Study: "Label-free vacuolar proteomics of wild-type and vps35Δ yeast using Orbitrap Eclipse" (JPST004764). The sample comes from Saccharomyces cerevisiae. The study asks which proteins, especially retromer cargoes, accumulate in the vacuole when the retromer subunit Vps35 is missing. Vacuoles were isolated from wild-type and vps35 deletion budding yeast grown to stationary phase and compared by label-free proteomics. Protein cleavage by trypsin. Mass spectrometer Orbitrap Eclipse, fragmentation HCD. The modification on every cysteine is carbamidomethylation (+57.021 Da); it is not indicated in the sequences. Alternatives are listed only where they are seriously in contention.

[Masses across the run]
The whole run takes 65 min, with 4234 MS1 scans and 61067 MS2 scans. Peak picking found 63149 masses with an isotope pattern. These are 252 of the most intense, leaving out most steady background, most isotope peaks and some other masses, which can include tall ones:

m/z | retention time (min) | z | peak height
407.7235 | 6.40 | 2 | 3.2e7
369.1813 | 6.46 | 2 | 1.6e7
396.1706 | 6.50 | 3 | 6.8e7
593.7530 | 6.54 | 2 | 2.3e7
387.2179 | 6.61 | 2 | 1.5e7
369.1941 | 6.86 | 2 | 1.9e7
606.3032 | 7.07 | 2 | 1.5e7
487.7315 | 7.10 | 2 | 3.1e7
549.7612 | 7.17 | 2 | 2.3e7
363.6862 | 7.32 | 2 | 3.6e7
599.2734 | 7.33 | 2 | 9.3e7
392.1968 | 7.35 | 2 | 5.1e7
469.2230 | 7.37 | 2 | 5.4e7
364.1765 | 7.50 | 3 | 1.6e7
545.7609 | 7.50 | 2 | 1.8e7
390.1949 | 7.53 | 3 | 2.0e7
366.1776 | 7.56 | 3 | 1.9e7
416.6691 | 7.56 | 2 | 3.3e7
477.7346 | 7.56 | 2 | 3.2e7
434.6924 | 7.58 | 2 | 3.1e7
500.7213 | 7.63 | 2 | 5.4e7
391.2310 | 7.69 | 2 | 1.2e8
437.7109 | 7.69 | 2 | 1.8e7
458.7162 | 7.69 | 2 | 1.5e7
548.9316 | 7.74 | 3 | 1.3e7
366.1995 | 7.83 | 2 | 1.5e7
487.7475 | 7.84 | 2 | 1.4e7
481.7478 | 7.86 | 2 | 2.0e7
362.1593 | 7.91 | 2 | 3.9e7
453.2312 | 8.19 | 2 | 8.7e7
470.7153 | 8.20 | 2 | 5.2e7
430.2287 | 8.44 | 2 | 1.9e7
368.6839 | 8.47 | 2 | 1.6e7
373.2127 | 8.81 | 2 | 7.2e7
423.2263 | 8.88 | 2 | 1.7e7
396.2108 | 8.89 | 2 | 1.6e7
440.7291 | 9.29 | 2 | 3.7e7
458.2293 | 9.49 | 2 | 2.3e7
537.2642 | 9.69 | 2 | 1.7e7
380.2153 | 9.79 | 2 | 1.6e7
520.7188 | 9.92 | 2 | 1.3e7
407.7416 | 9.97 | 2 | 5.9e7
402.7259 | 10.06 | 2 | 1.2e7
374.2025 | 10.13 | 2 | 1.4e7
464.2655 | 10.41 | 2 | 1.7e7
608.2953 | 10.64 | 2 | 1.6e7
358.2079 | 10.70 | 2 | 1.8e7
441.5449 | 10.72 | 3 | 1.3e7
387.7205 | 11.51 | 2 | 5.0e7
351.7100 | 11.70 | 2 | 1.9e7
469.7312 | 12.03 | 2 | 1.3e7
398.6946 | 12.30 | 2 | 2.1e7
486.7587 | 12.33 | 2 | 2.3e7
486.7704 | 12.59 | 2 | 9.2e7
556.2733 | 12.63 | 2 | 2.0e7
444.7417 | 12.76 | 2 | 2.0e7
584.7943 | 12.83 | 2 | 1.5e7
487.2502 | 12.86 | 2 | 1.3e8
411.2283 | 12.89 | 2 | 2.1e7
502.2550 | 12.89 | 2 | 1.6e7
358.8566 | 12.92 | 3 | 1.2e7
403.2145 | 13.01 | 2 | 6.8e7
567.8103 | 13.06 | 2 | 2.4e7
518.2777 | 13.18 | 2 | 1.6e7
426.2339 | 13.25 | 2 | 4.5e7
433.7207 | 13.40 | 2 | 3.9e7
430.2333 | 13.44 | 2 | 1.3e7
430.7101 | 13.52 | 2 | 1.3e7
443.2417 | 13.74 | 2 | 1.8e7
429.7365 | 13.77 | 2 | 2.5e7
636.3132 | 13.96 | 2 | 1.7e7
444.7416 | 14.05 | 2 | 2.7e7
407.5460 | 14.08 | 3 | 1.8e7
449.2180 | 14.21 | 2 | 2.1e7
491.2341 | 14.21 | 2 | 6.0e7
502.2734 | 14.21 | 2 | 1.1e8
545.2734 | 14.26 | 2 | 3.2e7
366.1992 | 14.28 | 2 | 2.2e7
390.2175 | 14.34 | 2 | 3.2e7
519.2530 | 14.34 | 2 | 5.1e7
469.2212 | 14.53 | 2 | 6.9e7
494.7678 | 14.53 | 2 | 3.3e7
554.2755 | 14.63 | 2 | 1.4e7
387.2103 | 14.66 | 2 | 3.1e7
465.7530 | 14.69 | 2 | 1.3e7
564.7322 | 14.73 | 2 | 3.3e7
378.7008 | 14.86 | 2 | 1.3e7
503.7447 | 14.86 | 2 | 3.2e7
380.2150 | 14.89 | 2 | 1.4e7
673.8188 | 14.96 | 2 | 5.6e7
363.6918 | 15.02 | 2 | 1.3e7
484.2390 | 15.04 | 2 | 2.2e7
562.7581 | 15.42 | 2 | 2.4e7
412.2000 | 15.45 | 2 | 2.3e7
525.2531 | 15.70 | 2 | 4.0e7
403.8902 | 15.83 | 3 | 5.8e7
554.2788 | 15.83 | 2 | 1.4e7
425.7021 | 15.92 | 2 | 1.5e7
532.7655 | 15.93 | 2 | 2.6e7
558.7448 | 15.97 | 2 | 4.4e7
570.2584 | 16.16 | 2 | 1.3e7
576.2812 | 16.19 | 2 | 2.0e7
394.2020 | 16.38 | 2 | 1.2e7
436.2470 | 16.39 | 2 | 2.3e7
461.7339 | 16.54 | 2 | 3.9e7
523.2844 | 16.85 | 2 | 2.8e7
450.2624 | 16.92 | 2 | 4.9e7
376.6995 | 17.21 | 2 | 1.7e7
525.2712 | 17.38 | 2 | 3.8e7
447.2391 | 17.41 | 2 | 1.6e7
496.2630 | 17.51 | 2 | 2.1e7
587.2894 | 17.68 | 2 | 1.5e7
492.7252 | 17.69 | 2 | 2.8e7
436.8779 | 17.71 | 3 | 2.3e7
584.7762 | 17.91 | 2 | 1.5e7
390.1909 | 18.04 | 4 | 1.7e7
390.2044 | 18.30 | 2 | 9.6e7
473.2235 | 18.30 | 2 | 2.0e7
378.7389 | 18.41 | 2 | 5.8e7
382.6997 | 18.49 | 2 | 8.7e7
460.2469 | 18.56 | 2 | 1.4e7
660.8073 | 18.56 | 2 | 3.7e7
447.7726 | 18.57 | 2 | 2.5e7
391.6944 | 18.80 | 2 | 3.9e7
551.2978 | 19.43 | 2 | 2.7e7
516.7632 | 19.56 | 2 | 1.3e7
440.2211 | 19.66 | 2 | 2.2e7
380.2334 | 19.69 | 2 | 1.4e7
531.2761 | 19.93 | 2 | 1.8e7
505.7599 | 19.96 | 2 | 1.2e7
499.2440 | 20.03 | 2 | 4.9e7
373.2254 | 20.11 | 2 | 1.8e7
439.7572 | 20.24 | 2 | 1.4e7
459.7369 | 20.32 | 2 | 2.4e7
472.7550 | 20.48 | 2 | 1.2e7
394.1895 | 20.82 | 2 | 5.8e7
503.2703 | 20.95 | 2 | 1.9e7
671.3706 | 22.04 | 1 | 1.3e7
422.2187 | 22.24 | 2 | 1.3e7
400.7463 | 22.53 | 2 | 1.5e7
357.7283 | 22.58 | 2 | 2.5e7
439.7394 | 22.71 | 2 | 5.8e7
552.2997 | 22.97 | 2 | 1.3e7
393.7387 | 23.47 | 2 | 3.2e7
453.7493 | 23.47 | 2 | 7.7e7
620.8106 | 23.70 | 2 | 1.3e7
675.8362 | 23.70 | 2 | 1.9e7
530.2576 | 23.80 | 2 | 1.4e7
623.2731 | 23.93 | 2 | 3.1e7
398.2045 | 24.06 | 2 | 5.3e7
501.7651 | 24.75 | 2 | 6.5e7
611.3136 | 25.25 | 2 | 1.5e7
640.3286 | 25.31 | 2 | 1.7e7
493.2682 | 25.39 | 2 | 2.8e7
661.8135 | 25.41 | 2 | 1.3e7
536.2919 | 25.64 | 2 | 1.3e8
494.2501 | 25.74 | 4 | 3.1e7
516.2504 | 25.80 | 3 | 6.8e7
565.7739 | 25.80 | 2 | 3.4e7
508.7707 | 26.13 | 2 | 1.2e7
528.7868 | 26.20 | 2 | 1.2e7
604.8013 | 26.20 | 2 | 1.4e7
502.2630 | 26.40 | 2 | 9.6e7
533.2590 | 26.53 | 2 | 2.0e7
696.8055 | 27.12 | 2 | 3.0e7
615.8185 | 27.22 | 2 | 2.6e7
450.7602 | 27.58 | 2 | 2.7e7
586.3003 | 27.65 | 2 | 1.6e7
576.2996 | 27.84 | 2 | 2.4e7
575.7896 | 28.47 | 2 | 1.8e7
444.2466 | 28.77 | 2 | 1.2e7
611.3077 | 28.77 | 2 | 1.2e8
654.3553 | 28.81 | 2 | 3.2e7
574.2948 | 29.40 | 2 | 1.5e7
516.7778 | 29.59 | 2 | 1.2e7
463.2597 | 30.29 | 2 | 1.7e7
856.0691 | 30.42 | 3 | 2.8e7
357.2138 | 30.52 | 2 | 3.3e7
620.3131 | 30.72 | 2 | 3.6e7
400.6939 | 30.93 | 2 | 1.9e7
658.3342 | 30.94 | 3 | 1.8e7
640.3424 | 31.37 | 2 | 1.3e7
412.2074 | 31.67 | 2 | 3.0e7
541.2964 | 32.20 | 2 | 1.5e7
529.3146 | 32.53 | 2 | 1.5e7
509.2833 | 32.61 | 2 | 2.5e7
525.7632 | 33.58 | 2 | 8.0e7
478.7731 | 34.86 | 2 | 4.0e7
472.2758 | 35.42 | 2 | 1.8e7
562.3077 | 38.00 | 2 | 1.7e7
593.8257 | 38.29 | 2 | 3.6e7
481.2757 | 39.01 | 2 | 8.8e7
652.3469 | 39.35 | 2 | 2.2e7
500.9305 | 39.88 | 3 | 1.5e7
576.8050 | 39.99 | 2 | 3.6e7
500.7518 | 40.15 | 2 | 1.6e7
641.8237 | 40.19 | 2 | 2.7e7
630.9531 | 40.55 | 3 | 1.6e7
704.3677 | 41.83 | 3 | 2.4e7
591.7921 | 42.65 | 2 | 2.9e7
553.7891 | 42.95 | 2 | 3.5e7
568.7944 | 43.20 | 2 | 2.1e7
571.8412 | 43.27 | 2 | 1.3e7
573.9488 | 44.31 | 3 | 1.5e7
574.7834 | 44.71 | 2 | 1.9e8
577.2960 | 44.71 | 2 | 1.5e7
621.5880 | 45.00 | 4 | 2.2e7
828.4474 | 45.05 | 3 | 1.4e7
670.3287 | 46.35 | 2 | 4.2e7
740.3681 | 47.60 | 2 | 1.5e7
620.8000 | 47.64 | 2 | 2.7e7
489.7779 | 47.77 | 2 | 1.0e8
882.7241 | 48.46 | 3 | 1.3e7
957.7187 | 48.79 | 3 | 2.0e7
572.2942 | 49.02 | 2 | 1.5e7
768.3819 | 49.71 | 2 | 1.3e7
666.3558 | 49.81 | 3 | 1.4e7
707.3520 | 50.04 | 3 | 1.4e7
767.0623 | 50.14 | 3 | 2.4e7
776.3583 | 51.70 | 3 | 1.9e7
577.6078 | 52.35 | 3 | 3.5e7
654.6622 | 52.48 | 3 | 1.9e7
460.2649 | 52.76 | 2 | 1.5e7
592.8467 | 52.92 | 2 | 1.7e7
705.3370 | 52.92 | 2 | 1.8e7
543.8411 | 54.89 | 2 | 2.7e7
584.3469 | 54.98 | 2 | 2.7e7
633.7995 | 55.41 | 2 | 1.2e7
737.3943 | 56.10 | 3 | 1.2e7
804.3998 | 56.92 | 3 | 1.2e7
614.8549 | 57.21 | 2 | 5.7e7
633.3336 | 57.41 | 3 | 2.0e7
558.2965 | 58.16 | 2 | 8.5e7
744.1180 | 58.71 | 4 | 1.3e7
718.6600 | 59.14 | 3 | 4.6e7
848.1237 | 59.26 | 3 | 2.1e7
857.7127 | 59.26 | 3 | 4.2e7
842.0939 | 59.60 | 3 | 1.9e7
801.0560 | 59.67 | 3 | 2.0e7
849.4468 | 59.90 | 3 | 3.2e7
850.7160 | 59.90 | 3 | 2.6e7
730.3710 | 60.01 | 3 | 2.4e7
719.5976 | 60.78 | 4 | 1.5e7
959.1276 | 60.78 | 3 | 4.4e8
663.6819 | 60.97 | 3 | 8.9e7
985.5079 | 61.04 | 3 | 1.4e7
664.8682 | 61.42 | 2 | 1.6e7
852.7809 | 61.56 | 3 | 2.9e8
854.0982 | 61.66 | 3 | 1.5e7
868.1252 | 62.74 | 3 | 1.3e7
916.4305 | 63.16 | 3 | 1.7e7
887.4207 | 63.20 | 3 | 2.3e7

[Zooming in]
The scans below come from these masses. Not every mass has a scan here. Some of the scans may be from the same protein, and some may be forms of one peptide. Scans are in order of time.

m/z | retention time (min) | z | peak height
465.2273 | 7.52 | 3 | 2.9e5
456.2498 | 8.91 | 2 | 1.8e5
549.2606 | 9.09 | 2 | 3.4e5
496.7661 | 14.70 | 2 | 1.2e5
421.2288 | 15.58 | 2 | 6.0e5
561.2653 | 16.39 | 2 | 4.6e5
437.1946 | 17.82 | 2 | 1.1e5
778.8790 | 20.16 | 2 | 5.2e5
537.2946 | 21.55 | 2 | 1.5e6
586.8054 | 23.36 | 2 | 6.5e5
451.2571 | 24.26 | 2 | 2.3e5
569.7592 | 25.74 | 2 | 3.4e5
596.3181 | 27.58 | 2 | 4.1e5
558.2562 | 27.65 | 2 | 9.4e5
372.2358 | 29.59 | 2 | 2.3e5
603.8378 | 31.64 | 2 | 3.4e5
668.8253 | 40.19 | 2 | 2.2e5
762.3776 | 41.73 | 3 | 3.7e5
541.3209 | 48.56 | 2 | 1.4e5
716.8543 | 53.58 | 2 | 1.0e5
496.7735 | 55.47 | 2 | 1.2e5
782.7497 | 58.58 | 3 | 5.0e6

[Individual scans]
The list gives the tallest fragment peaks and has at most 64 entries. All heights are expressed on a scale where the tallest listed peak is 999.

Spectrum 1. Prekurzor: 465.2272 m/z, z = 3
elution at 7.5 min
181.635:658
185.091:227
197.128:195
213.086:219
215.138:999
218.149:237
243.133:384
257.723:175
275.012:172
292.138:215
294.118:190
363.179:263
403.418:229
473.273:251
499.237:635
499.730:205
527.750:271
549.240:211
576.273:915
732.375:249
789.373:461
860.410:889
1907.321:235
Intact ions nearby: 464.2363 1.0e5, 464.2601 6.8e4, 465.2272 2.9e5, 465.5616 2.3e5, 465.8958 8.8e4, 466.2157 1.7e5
Annotation:
215.138: a2+
218.149: y2+
243.133: b2+
292.138: int(PGH)
363.179: int(PGHA)
499.237: y9++
527.750: y10++
549.240: int(PGHAAD)
576.273: y11++
789.373: y7+
860.410: y8+
Leading candidate: LEPGHAADQEQAK
Match probability: 0.99
Protein: DNA-directed RNA polymerase II subunit RPB1 (RPO21, P04050)

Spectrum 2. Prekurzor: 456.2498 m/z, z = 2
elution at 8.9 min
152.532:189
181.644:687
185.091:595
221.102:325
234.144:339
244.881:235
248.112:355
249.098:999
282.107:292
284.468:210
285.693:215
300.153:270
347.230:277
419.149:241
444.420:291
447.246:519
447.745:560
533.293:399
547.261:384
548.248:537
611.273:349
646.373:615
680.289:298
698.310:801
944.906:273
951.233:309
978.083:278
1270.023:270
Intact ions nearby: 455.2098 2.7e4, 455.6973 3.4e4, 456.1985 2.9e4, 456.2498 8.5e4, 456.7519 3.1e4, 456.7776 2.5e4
Annotation: no assignments
Leading candidate: no confident match

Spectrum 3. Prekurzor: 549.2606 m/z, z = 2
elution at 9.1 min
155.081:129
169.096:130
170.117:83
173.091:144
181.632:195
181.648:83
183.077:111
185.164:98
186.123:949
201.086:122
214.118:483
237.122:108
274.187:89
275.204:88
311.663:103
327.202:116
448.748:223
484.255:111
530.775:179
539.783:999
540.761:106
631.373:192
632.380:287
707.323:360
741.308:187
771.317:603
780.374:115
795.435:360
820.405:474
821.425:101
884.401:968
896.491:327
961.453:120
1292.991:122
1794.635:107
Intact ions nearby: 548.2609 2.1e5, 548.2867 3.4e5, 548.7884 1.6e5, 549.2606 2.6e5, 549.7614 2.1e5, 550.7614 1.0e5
Annotation:
186.123: a2+
214.118: b2+
327.202: b3+
707.323: y7-CH4SO+
771.317: y7+
820.405: y8-CH4SO+
884.401: y8+
Leading candidate: NVISESSSM(+15.99)K
Match probability: 0.60
Alternatives: other, probability 0.40
Protein: Restriction of telomere capping protein 1 (RTC1, Q08281), if the peptide is right

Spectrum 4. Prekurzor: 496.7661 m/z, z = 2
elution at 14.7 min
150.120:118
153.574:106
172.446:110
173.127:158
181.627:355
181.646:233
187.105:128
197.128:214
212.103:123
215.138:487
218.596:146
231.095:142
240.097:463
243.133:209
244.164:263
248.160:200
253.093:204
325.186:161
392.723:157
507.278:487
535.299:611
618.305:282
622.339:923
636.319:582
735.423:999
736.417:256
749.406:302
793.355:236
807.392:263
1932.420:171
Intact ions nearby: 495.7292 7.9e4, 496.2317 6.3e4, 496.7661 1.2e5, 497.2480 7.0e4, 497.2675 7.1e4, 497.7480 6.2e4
Annotation:
240.097: b2-H2O+
248.160: y2+
535.299: y5+
622.339: y6+
735.423: y7+
Leading candidate: EQLSSSLTK
Match probability: 0.90
Protein: Restriction of telomere capping protein 1 (RTC1, Q08281)

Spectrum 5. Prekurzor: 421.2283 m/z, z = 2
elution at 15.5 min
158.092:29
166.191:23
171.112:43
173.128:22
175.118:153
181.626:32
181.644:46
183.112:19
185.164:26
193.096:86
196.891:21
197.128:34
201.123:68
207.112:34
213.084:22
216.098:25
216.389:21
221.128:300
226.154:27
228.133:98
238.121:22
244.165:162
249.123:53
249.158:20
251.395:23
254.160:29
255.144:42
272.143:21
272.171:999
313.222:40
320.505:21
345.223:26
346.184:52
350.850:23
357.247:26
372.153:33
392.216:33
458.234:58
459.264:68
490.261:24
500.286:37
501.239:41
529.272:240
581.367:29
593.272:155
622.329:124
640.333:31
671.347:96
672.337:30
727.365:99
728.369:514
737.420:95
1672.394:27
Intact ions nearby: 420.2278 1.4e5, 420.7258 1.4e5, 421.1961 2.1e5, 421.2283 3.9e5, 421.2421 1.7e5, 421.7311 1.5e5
Annotation:
158.092: y1-NH3+
171.112: b2+
175.118: y1+
213.084: int(DP)
228.133: b3+
254.160: y2-H2O+
255.144: y2-NH3+
272.171: y2+
501.239: y4+
671.347: y6+
728.369: y7+
Leading candidate: IGGLNDPR
Match probability: 0.99
Protein: DNA-directed RNA polymerase II subunit RPB1 (RPO21, P04050)

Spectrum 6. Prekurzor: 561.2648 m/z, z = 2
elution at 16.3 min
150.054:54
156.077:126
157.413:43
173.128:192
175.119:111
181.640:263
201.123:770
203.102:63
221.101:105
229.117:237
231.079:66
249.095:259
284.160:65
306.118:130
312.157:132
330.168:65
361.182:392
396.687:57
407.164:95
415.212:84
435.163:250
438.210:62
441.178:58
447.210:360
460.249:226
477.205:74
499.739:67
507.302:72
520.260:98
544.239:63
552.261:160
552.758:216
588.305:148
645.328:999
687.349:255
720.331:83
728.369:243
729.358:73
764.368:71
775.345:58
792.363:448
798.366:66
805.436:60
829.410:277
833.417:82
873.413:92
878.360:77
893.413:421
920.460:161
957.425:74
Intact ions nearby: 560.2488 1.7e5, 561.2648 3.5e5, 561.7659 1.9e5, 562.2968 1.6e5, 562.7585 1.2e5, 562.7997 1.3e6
Annotation:
175.119: y1+
201.123: a2+
229.117: b2+
312.157: b3-H2O+
330.168: b3+
361.182: y3+
396.687: y7++
415.212: y8-CH4SO++
438.210: y8-H2O++
447.210: y8++
460.249: y4+
477.205: b4+
552.261: prec-H2O++
552.758: prec-NH3++
588.305: y5+
645.328: y6+
728.369: y7-CH4SO+
775.345: y7-NH3+
792.363: y7+
829.410: y8-CH4SO+
893.413: y8+
Leading candidate: DLTM(+15.99)GQVGER
Match probability: 0.99
Protein: DNA-directed RNA polymerase II subunit RPB1 (RPO21, P04050)

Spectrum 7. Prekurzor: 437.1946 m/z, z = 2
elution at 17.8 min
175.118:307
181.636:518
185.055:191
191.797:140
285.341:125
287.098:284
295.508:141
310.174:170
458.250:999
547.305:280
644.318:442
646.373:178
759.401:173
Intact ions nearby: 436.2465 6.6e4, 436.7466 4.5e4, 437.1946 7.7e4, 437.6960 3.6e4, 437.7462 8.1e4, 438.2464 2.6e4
Annotation:
175.118: y1+
287.098: b3+
458.250: y3+
644.318: y5+
Leading candidate: DNGEPWR
Match probability: 0.95
Protein: L-2-aminoadipate reductase (LYS2, P07702)

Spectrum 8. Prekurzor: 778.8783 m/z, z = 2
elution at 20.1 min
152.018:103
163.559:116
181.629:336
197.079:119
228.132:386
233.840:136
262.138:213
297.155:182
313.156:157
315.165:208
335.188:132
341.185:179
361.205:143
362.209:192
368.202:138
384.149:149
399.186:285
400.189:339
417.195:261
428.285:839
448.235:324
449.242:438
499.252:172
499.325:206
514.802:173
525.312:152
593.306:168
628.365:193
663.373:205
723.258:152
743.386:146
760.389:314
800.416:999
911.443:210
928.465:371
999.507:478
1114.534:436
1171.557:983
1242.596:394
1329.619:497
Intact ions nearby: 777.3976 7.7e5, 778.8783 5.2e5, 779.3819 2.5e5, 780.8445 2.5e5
Annotation:
228.132: b2+
297.155: b3-H2O+
315.165: b3+
428.285: y4+
499.325: y5+
628.365: y6+
743.386: y7+
800.416: y8+
911.443: y9-NH3+
928.465: y9+
999.507: y10+
1114.534: y11+
1171.557: y12+
1242.596: y13+
1329.619: y14+
Leading candidate: LNSAGDAQGDEAPALK
Match probability: 0.99
Protein: Endoplasmic reticulum transmembrane helix translocase (SPF1, P39986)

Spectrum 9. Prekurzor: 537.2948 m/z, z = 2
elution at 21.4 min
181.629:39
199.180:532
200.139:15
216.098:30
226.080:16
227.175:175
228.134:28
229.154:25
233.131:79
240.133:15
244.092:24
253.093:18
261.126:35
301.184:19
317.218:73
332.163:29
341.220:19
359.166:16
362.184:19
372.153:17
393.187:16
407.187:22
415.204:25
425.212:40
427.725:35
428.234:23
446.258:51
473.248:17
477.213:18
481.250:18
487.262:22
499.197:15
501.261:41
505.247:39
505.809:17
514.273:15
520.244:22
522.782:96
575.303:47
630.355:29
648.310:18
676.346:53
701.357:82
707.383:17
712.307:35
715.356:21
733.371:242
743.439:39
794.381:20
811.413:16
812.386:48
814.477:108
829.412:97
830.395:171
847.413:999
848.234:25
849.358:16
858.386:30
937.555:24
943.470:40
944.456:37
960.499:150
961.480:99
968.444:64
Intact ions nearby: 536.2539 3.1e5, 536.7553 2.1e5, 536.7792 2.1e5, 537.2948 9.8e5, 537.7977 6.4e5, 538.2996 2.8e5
Annotation:
199.180: a2+
200.139: int(LN-CO)
227.175: b2+
228.134: int(LN)
317.218: y3+
341.220: b3+
415.204: y8-H2O++
446.258: y4+
575.303: y5+
676.346: y6+
715.356: y7-H2O+
733.371: y7+
830.395: y8-NH3+
847.413: y8+
943.470: y9-NH3+
960.499: y9+
Leading candidate: LLNGTEEGLK
Match probability: 0.99
Protein: Endoplasmic reticulum transmembrane helix translocase (SPF1, P39986)

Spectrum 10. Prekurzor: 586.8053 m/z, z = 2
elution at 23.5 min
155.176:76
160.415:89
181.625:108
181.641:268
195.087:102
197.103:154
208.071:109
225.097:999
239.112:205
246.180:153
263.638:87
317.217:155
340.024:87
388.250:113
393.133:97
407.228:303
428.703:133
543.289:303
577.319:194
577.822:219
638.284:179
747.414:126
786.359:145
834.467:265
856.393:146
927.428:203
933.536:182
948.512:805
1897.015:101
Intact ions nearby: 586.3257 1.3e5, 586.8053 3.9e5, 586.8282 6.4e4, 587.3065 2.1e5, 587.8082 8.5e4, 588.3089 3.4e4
Annotation:
197.103: a2+
225.097: b2+
246.180: y2+
317.217: y3+
388.250: y4+
428.703: b8++
543.289: y10++
638.284: b6+
834.467: y8+
856.393: b8+
927.428: b9+
948.512: y9+
Leading candidate: SHNDALFAAVK
Match probability: 0.99
Protein: Endoplasmic reticulum transmembrane helix translocase (SPF1, P39986)

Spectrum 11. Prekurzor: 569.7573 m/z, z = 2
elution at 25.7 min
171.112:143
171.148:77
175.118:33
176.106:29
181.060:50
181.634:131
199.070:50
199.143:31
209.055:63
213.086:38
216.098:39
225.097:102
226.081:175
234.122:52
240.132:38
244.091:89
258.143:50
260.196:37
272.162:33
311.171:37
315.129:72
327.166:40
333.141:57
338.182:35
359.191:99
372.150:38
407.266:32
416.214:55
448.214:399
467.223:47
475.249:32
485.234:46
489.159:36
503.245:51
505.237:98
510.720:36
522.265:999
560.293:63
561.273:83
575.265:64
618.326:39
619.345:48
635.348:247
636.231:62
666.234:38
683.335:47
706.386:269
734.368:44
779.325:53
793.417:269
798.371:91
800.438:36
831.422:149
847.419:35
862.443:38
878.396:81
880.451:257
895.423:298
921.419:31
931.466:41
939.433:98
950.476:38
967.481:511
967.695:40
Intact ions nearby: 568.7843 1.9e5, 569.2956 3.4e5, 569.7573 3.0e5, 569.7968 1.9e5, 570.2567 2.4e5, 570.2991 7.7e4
Annotation:
216.098: a2+
226.081: b2-H2O+
244.091: b2+
260.196: y2+
407.266: y3+
416.214: y7-CH4SO++
448.214: y7++
505.237: y8++
619.345: y5-CH4SO+
636.231: int(PDM(+15.99)EF)
683.335: y5+
734.368: y6-CH4SO+
798.371: y6+
831.422: y7-CH4SO+
878.396: y7-NH3+
895.423: y7+
Leading candidate: ENPDM(+15.99)EFLK
Match probability: 0.99
Protein: Nuclear migration protein NUM1 (NUM1, Q00402)

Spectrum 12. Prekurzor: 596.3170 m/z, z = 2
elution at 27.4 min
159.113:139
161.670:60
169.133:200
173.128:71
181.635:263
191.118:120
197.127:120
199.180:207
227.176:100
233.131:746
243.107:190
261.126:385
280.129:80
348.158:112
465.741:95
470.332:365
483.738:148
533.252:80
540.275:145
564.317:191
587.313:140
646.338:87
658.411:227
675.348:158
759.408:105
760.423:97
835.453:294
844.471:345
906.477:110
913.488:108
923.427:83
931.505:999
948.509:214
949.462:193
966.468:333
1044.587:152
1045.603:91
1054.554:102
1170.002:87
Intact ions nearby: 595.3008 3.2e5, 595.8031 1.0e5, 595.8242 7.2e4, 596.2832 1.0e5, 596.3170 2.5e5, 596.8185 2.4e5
Annotation:
197.127: b2-CH4SO+
199.180: int(LL-CO)
227.176: int(LL)
233.131: a2+
261.126: b2+
348.158: b3+
470.332: y4+
564.317: prec-CH4SO++
587.313: prec-H2O++
658.411: y6+
844.471: y8+
913.488: y9-H2O+
931.505: y9+
1044.587: y10+
Leading candidate: M(+15.99)LSGESTPLLK
Match probability: 0.99
Protein: Endoplasmic reticulum transmembrane helix translocase (SPF1, P39986)

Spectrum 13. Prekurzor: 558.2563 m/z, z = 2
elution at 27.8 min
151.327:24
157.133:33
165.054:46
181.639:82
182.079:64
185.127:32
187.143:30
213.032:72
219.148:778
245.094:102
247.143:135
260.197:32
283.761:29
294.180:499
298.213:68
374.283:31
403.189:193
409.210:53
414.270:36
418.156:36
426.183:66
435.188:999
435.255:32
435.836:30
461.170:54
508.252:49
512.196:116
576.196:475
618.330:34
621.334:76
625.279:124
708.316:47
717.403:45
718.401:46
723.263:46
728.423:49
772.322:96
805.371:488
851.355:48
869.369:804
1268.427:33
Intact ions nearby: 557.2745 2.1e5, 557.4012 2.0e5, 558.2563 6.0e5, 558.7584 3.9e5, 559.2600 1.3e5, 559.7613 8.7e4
Annotation:
219.148: a2+
245.094: int(PM(+15.99))
247.143: b2+
294.180: y2+
403.189: y7-CH4SO++
409.210: y3+
426.183: y7-H2O++
435.188: y7++
461.170: int(PM(+15.99)TD)
576.196: int(PM(+15.99)TDD)
625.279: y5+
708.316: y6-CH4SO+
723.263: int(PM(+15.99)TDDF)
772.322: y6+
805.371: y7-CH4SO+
851.355: y7-H2O+
869.369: y7+
Leading candidate: FVPM(+15.99)TDDFK
Match probability: 0.99
Protein: Endoplasmic reticulum transmembrane helix translocase (SPF1, P39986)

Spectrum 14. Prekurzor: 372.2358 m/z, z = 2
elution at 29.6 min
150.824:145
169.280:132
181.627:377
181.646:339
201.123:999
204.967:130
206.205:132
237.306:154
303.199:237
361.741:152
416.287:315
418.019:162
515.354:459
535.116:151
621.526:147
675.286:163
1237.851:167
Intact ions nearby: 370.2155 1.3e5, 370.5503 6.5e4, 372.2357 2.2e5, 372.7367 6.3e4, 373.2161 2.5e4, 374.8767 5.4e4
Annotation:
201.123: a2+
303.199: y3+
416.287: y4+
515.354: y5+
Leading candidate: DIVLGVK
Match probability: 0.95
Protein: DNA-directed RNA polymerase II subunit RPB1 (RPO21, P04050)

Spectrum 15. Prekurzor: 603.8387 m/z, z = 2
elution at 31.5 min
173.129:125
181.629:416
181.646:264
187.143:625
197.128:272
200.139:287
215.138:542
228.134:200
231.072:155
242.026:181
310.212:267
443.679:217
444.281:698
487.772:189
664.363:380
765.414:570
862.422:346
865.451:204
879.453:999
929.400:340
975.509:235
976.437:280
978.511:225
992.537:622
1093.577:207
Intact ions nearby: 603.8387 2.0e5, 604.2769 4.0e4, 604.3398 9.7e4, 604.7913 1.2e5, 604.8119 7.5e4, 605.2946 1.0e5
Annotation:
187.143: a2+
197.128: b2-H2O+
200.139: int(IN-CO)
215.138: b2+
228.134: int(IN)
310.212: b3-H2O+
444.281: y4+
487.772: y9-H2O++
664.363: y6+
765.414: y7+
862.422: y8-NH3+
879.453: y8+
975.509: y9-NH3+
992.537: y9+
1093.577: y10+
Leading candidate: LTINTGYPVTK
Match probability: 0.99
Protein: Restriction of telomere capping protein 1 (RTC1, Q08281)

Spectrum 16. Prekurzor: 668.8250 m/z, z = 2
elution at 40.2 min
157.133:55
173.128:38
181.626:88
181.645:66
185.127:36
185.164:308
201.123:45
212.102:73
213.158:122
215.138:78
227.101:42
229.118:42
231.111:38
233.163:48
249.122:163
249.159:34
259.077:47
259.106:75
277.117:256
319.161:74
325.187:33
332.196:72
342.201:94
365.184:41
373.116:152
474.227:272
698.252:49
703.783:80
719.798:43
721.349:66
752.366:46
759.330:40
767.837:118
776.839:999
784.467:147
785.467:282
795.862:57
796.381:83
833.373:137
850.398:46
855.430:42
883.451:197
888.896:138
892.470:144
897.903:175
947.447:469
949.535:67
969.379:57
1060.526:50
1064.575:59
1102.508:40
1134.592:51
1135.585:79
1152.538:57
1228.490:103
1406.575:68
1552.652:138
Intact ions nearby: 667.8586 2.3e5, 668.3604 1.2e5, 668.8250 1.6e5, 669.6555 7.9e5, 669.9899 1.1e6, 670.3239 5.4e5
Annotation:
249.122: a2+
259.106: b2-H2O+
277.117: b2+
365.184: y3+
474.227: y8++
721.349: y6+
833.373: y7-NH3+
850.398: y7+
883.451: y8-CH4SO+
947.447: y8+
1060.526: y9+
Leading candidate: EFLPELNEAM(+15.99)K
Match probability: 0.99
Protein: Endoplasmic reticulum transmembrane helix translocase (SPF1, P39986)

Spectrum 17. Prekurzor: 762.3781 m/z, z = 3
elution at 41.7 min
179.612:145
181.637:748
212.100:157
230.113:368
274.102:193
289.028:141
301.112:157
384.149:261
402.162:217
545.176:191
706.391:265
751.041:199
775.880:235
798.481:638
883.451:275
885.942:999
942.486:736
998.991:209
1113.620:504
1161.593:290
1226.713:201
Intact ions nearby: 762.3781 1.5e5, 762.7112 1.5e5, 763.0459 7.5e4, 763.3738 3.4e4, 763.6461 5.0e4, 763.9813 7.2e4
Annotation:
212.100: int(TQ-H2O)
230.113: int(TQ)
274.102: b3+
301.112: int(DNA)
384.149: b4-H2O+
402.162: b4+
706.391: y13++
798.481: y7+
885.942: y16++
942.486: y17++
1113.620: y10+
1226.713: y11+
Leading candidate: GDTQIDEDNAISLDPTRLPSK
Match probability: 0.90
Protein: Putative cation exchanger YDL206W (YDL206W, Q12424)

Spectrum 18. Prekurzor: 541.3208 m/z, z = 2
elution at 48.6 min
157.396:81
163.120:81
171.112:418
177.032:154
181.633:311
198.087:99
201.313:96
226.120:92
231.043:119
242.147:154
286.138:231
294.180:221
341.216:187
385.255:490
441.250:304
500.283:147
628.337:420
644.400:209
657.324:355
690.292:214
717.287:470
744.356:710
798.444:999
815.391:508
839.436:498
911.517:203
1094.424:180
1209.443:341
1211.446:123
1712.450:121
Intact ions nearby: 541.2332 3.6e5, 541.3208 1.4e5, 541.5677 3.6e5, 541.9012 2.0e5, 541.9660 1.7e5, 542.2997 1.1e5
Annotation: no assignments
Leading candidate: no reliable match

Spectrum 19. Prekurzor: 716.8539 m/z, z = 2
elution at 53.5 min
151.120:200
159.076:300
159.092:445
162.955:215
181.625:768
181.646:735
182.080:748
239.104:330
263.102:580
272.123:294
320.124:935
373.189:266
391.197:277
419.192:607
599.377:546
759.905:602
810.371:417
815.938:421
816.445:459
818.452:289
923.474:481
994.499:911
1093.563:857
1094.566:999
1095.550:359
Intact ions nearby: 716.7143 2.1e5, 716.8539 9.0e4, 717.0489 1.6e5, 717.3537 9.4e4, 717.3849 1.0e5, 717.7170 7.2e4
Annotation:
182.080: y1+
239.104: y2+
810.371: b6+
923.474: b7+
994.499: b8+
1093.563: b9+
1094.566: b9+ isotope
Leading candidate: LFDRYDIAVTGY
Match probability: 0.99
Protein: Endoplasmic reticulum transmembrane helix translocase (SPF1, P39986)

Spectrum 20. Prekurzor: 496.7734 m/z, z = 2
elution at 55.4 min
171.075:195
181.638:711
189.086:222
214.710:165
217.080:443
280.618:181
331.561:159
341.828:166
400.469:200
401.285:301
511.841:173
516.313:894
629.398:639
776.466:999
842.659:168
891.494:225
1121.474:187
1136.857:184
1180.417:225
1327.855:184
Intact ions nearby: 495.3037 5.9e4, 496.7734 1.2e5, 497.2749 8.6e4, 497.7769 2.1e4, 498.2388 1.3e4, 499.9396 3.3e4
Annotation:
189.086: a2+
217.080: b2+
401.285: y3+
516.313: y4+
629.398: y5+
776.466: y6+
891.494: y7+
Leading candidate: TDFLDIIR
Match probability: 0.99
Protein: Pheromone-regulated membrane protein 4 (PRM4, Q12498)

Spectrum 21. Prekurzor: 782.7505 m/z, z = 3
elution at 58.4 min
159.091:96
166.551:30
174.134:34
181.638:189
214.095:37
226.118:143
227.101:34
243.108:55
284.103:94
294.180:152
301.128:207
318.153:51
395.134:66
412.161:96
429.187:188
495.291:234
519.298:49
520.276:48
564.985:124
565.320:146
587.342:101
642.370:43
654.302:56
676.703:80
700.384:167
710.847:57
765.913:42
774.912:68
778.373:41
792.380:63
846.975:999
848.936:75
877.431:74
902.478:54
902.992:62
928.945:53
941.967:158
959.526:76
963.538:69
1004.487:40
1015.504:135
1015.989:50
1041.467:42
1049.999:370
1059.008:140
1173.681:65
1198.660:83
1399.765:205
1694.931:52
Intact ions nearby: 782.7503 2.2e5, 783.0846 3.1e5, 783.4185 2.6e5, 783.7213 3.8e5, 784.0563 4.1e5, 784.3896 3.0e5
Annotation:
159.091: W immonium
226.118: int(QP)
227.101: int(PE)
243.108: int(NQ)
284.103: b2-NH3+
294.180: int(PPV)
301.128: b2+
412.161: b3-NH3+
429.187: b3+
495.291: y5+
520.276: int(PPVPE)
587.342: y11++
642.370: y6+
654.302: b5+
700.384: y13++
846.975: y16++
902.478: y17-NH3++
959.526: y18++
963.538: y9+
1173.681: y11+
1399.765: y13+
Leading candidate: WNQPQPPVPEPIAHLFPPGPK
Match probability: 0.90
Protein: Endoplasmic reticulum transmembrane helix translocase (SPF1, P39986)

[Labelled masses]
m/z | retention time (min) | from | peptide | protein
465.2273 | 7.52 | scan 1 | LEPGHAADQEQAK | RPO21
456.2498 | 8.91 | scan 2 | not assigned | -
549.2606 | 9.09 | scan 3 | NVISESSSM(+15.99)K (uncertain) | RTC1, if the peptide is right
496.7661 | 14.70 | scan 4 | EQLSSSLTK | RTC1
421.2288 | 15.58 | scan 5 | IGGLNDPR | RPO21
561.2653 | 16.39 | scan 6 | DLTM(+15.99)GQVGER | RPO21
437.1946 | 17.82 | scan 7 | DNGEPWR | LYS2
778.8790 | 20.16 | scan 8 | LNSAGDAQGDEAPALK | SPF1
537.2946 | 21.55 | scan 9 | LLNGTEEGLK | SPF1
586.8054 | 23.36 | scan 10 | SHNDALFAAVK | SPF1
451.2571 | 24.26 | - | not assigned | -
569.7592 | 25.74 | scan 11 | ENPDM(+15.99)EFLK | NUM1
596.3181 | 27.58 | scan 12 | M(+15.99)LSGESTPLLK | SPF1
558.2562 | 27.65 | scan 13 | FVPM(+15.99)TDDFK | SPF1
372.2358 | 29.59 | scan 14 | DIVLGVK | RPO21
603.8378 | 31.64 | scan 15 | LTINTGYPVTK | RTC1
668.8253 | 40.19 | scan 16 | EFLPELNEAM(+15.99)K | SPF1
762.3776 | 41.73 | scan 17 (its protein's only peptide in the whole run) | GDTQIDEDNAISLDPTRLPSK | YDL206W (rests on one peptide)
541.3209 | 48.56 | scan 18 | not assigned | -
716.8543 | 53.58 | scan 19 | LFDRYDIAVTGY | SPF1
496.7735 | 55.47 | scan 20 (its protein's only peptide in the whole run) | TDFLDIIR | PRM4 (rests on one peptide)
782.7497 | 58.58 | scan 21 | WNQPQPPVPEPIAHLFPPGPK | SPF1

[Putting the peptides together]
- Scans 1, 5, 6 and 14: 4 peptides of DNA-directed RNA polymerase II subunit RPB1 (RPO21, P04050). These scans cover residues 50-57, 985-991, 1120-1132 and 1206-1215 of its 1733 residues.
- Scans 4 and 15: 2 peptides of Restriction of telomere capping protein 1 (RTC1, Q08281). These scans cover residues 436-446 and 1137-1145 of its 1341 residues. Scan 3 may belong here too.
- Scans 8, 9, 10, 12, 13, 16, 19 and 21: 8 peptides of Endoplasmic reticulum transmembrane helix translocase (SPF1, P39986). These scans cover residues 306-316, 594-604, 757-768, 833-842, 867-887, 939-954 and 1153-1172 of its 1215 residues.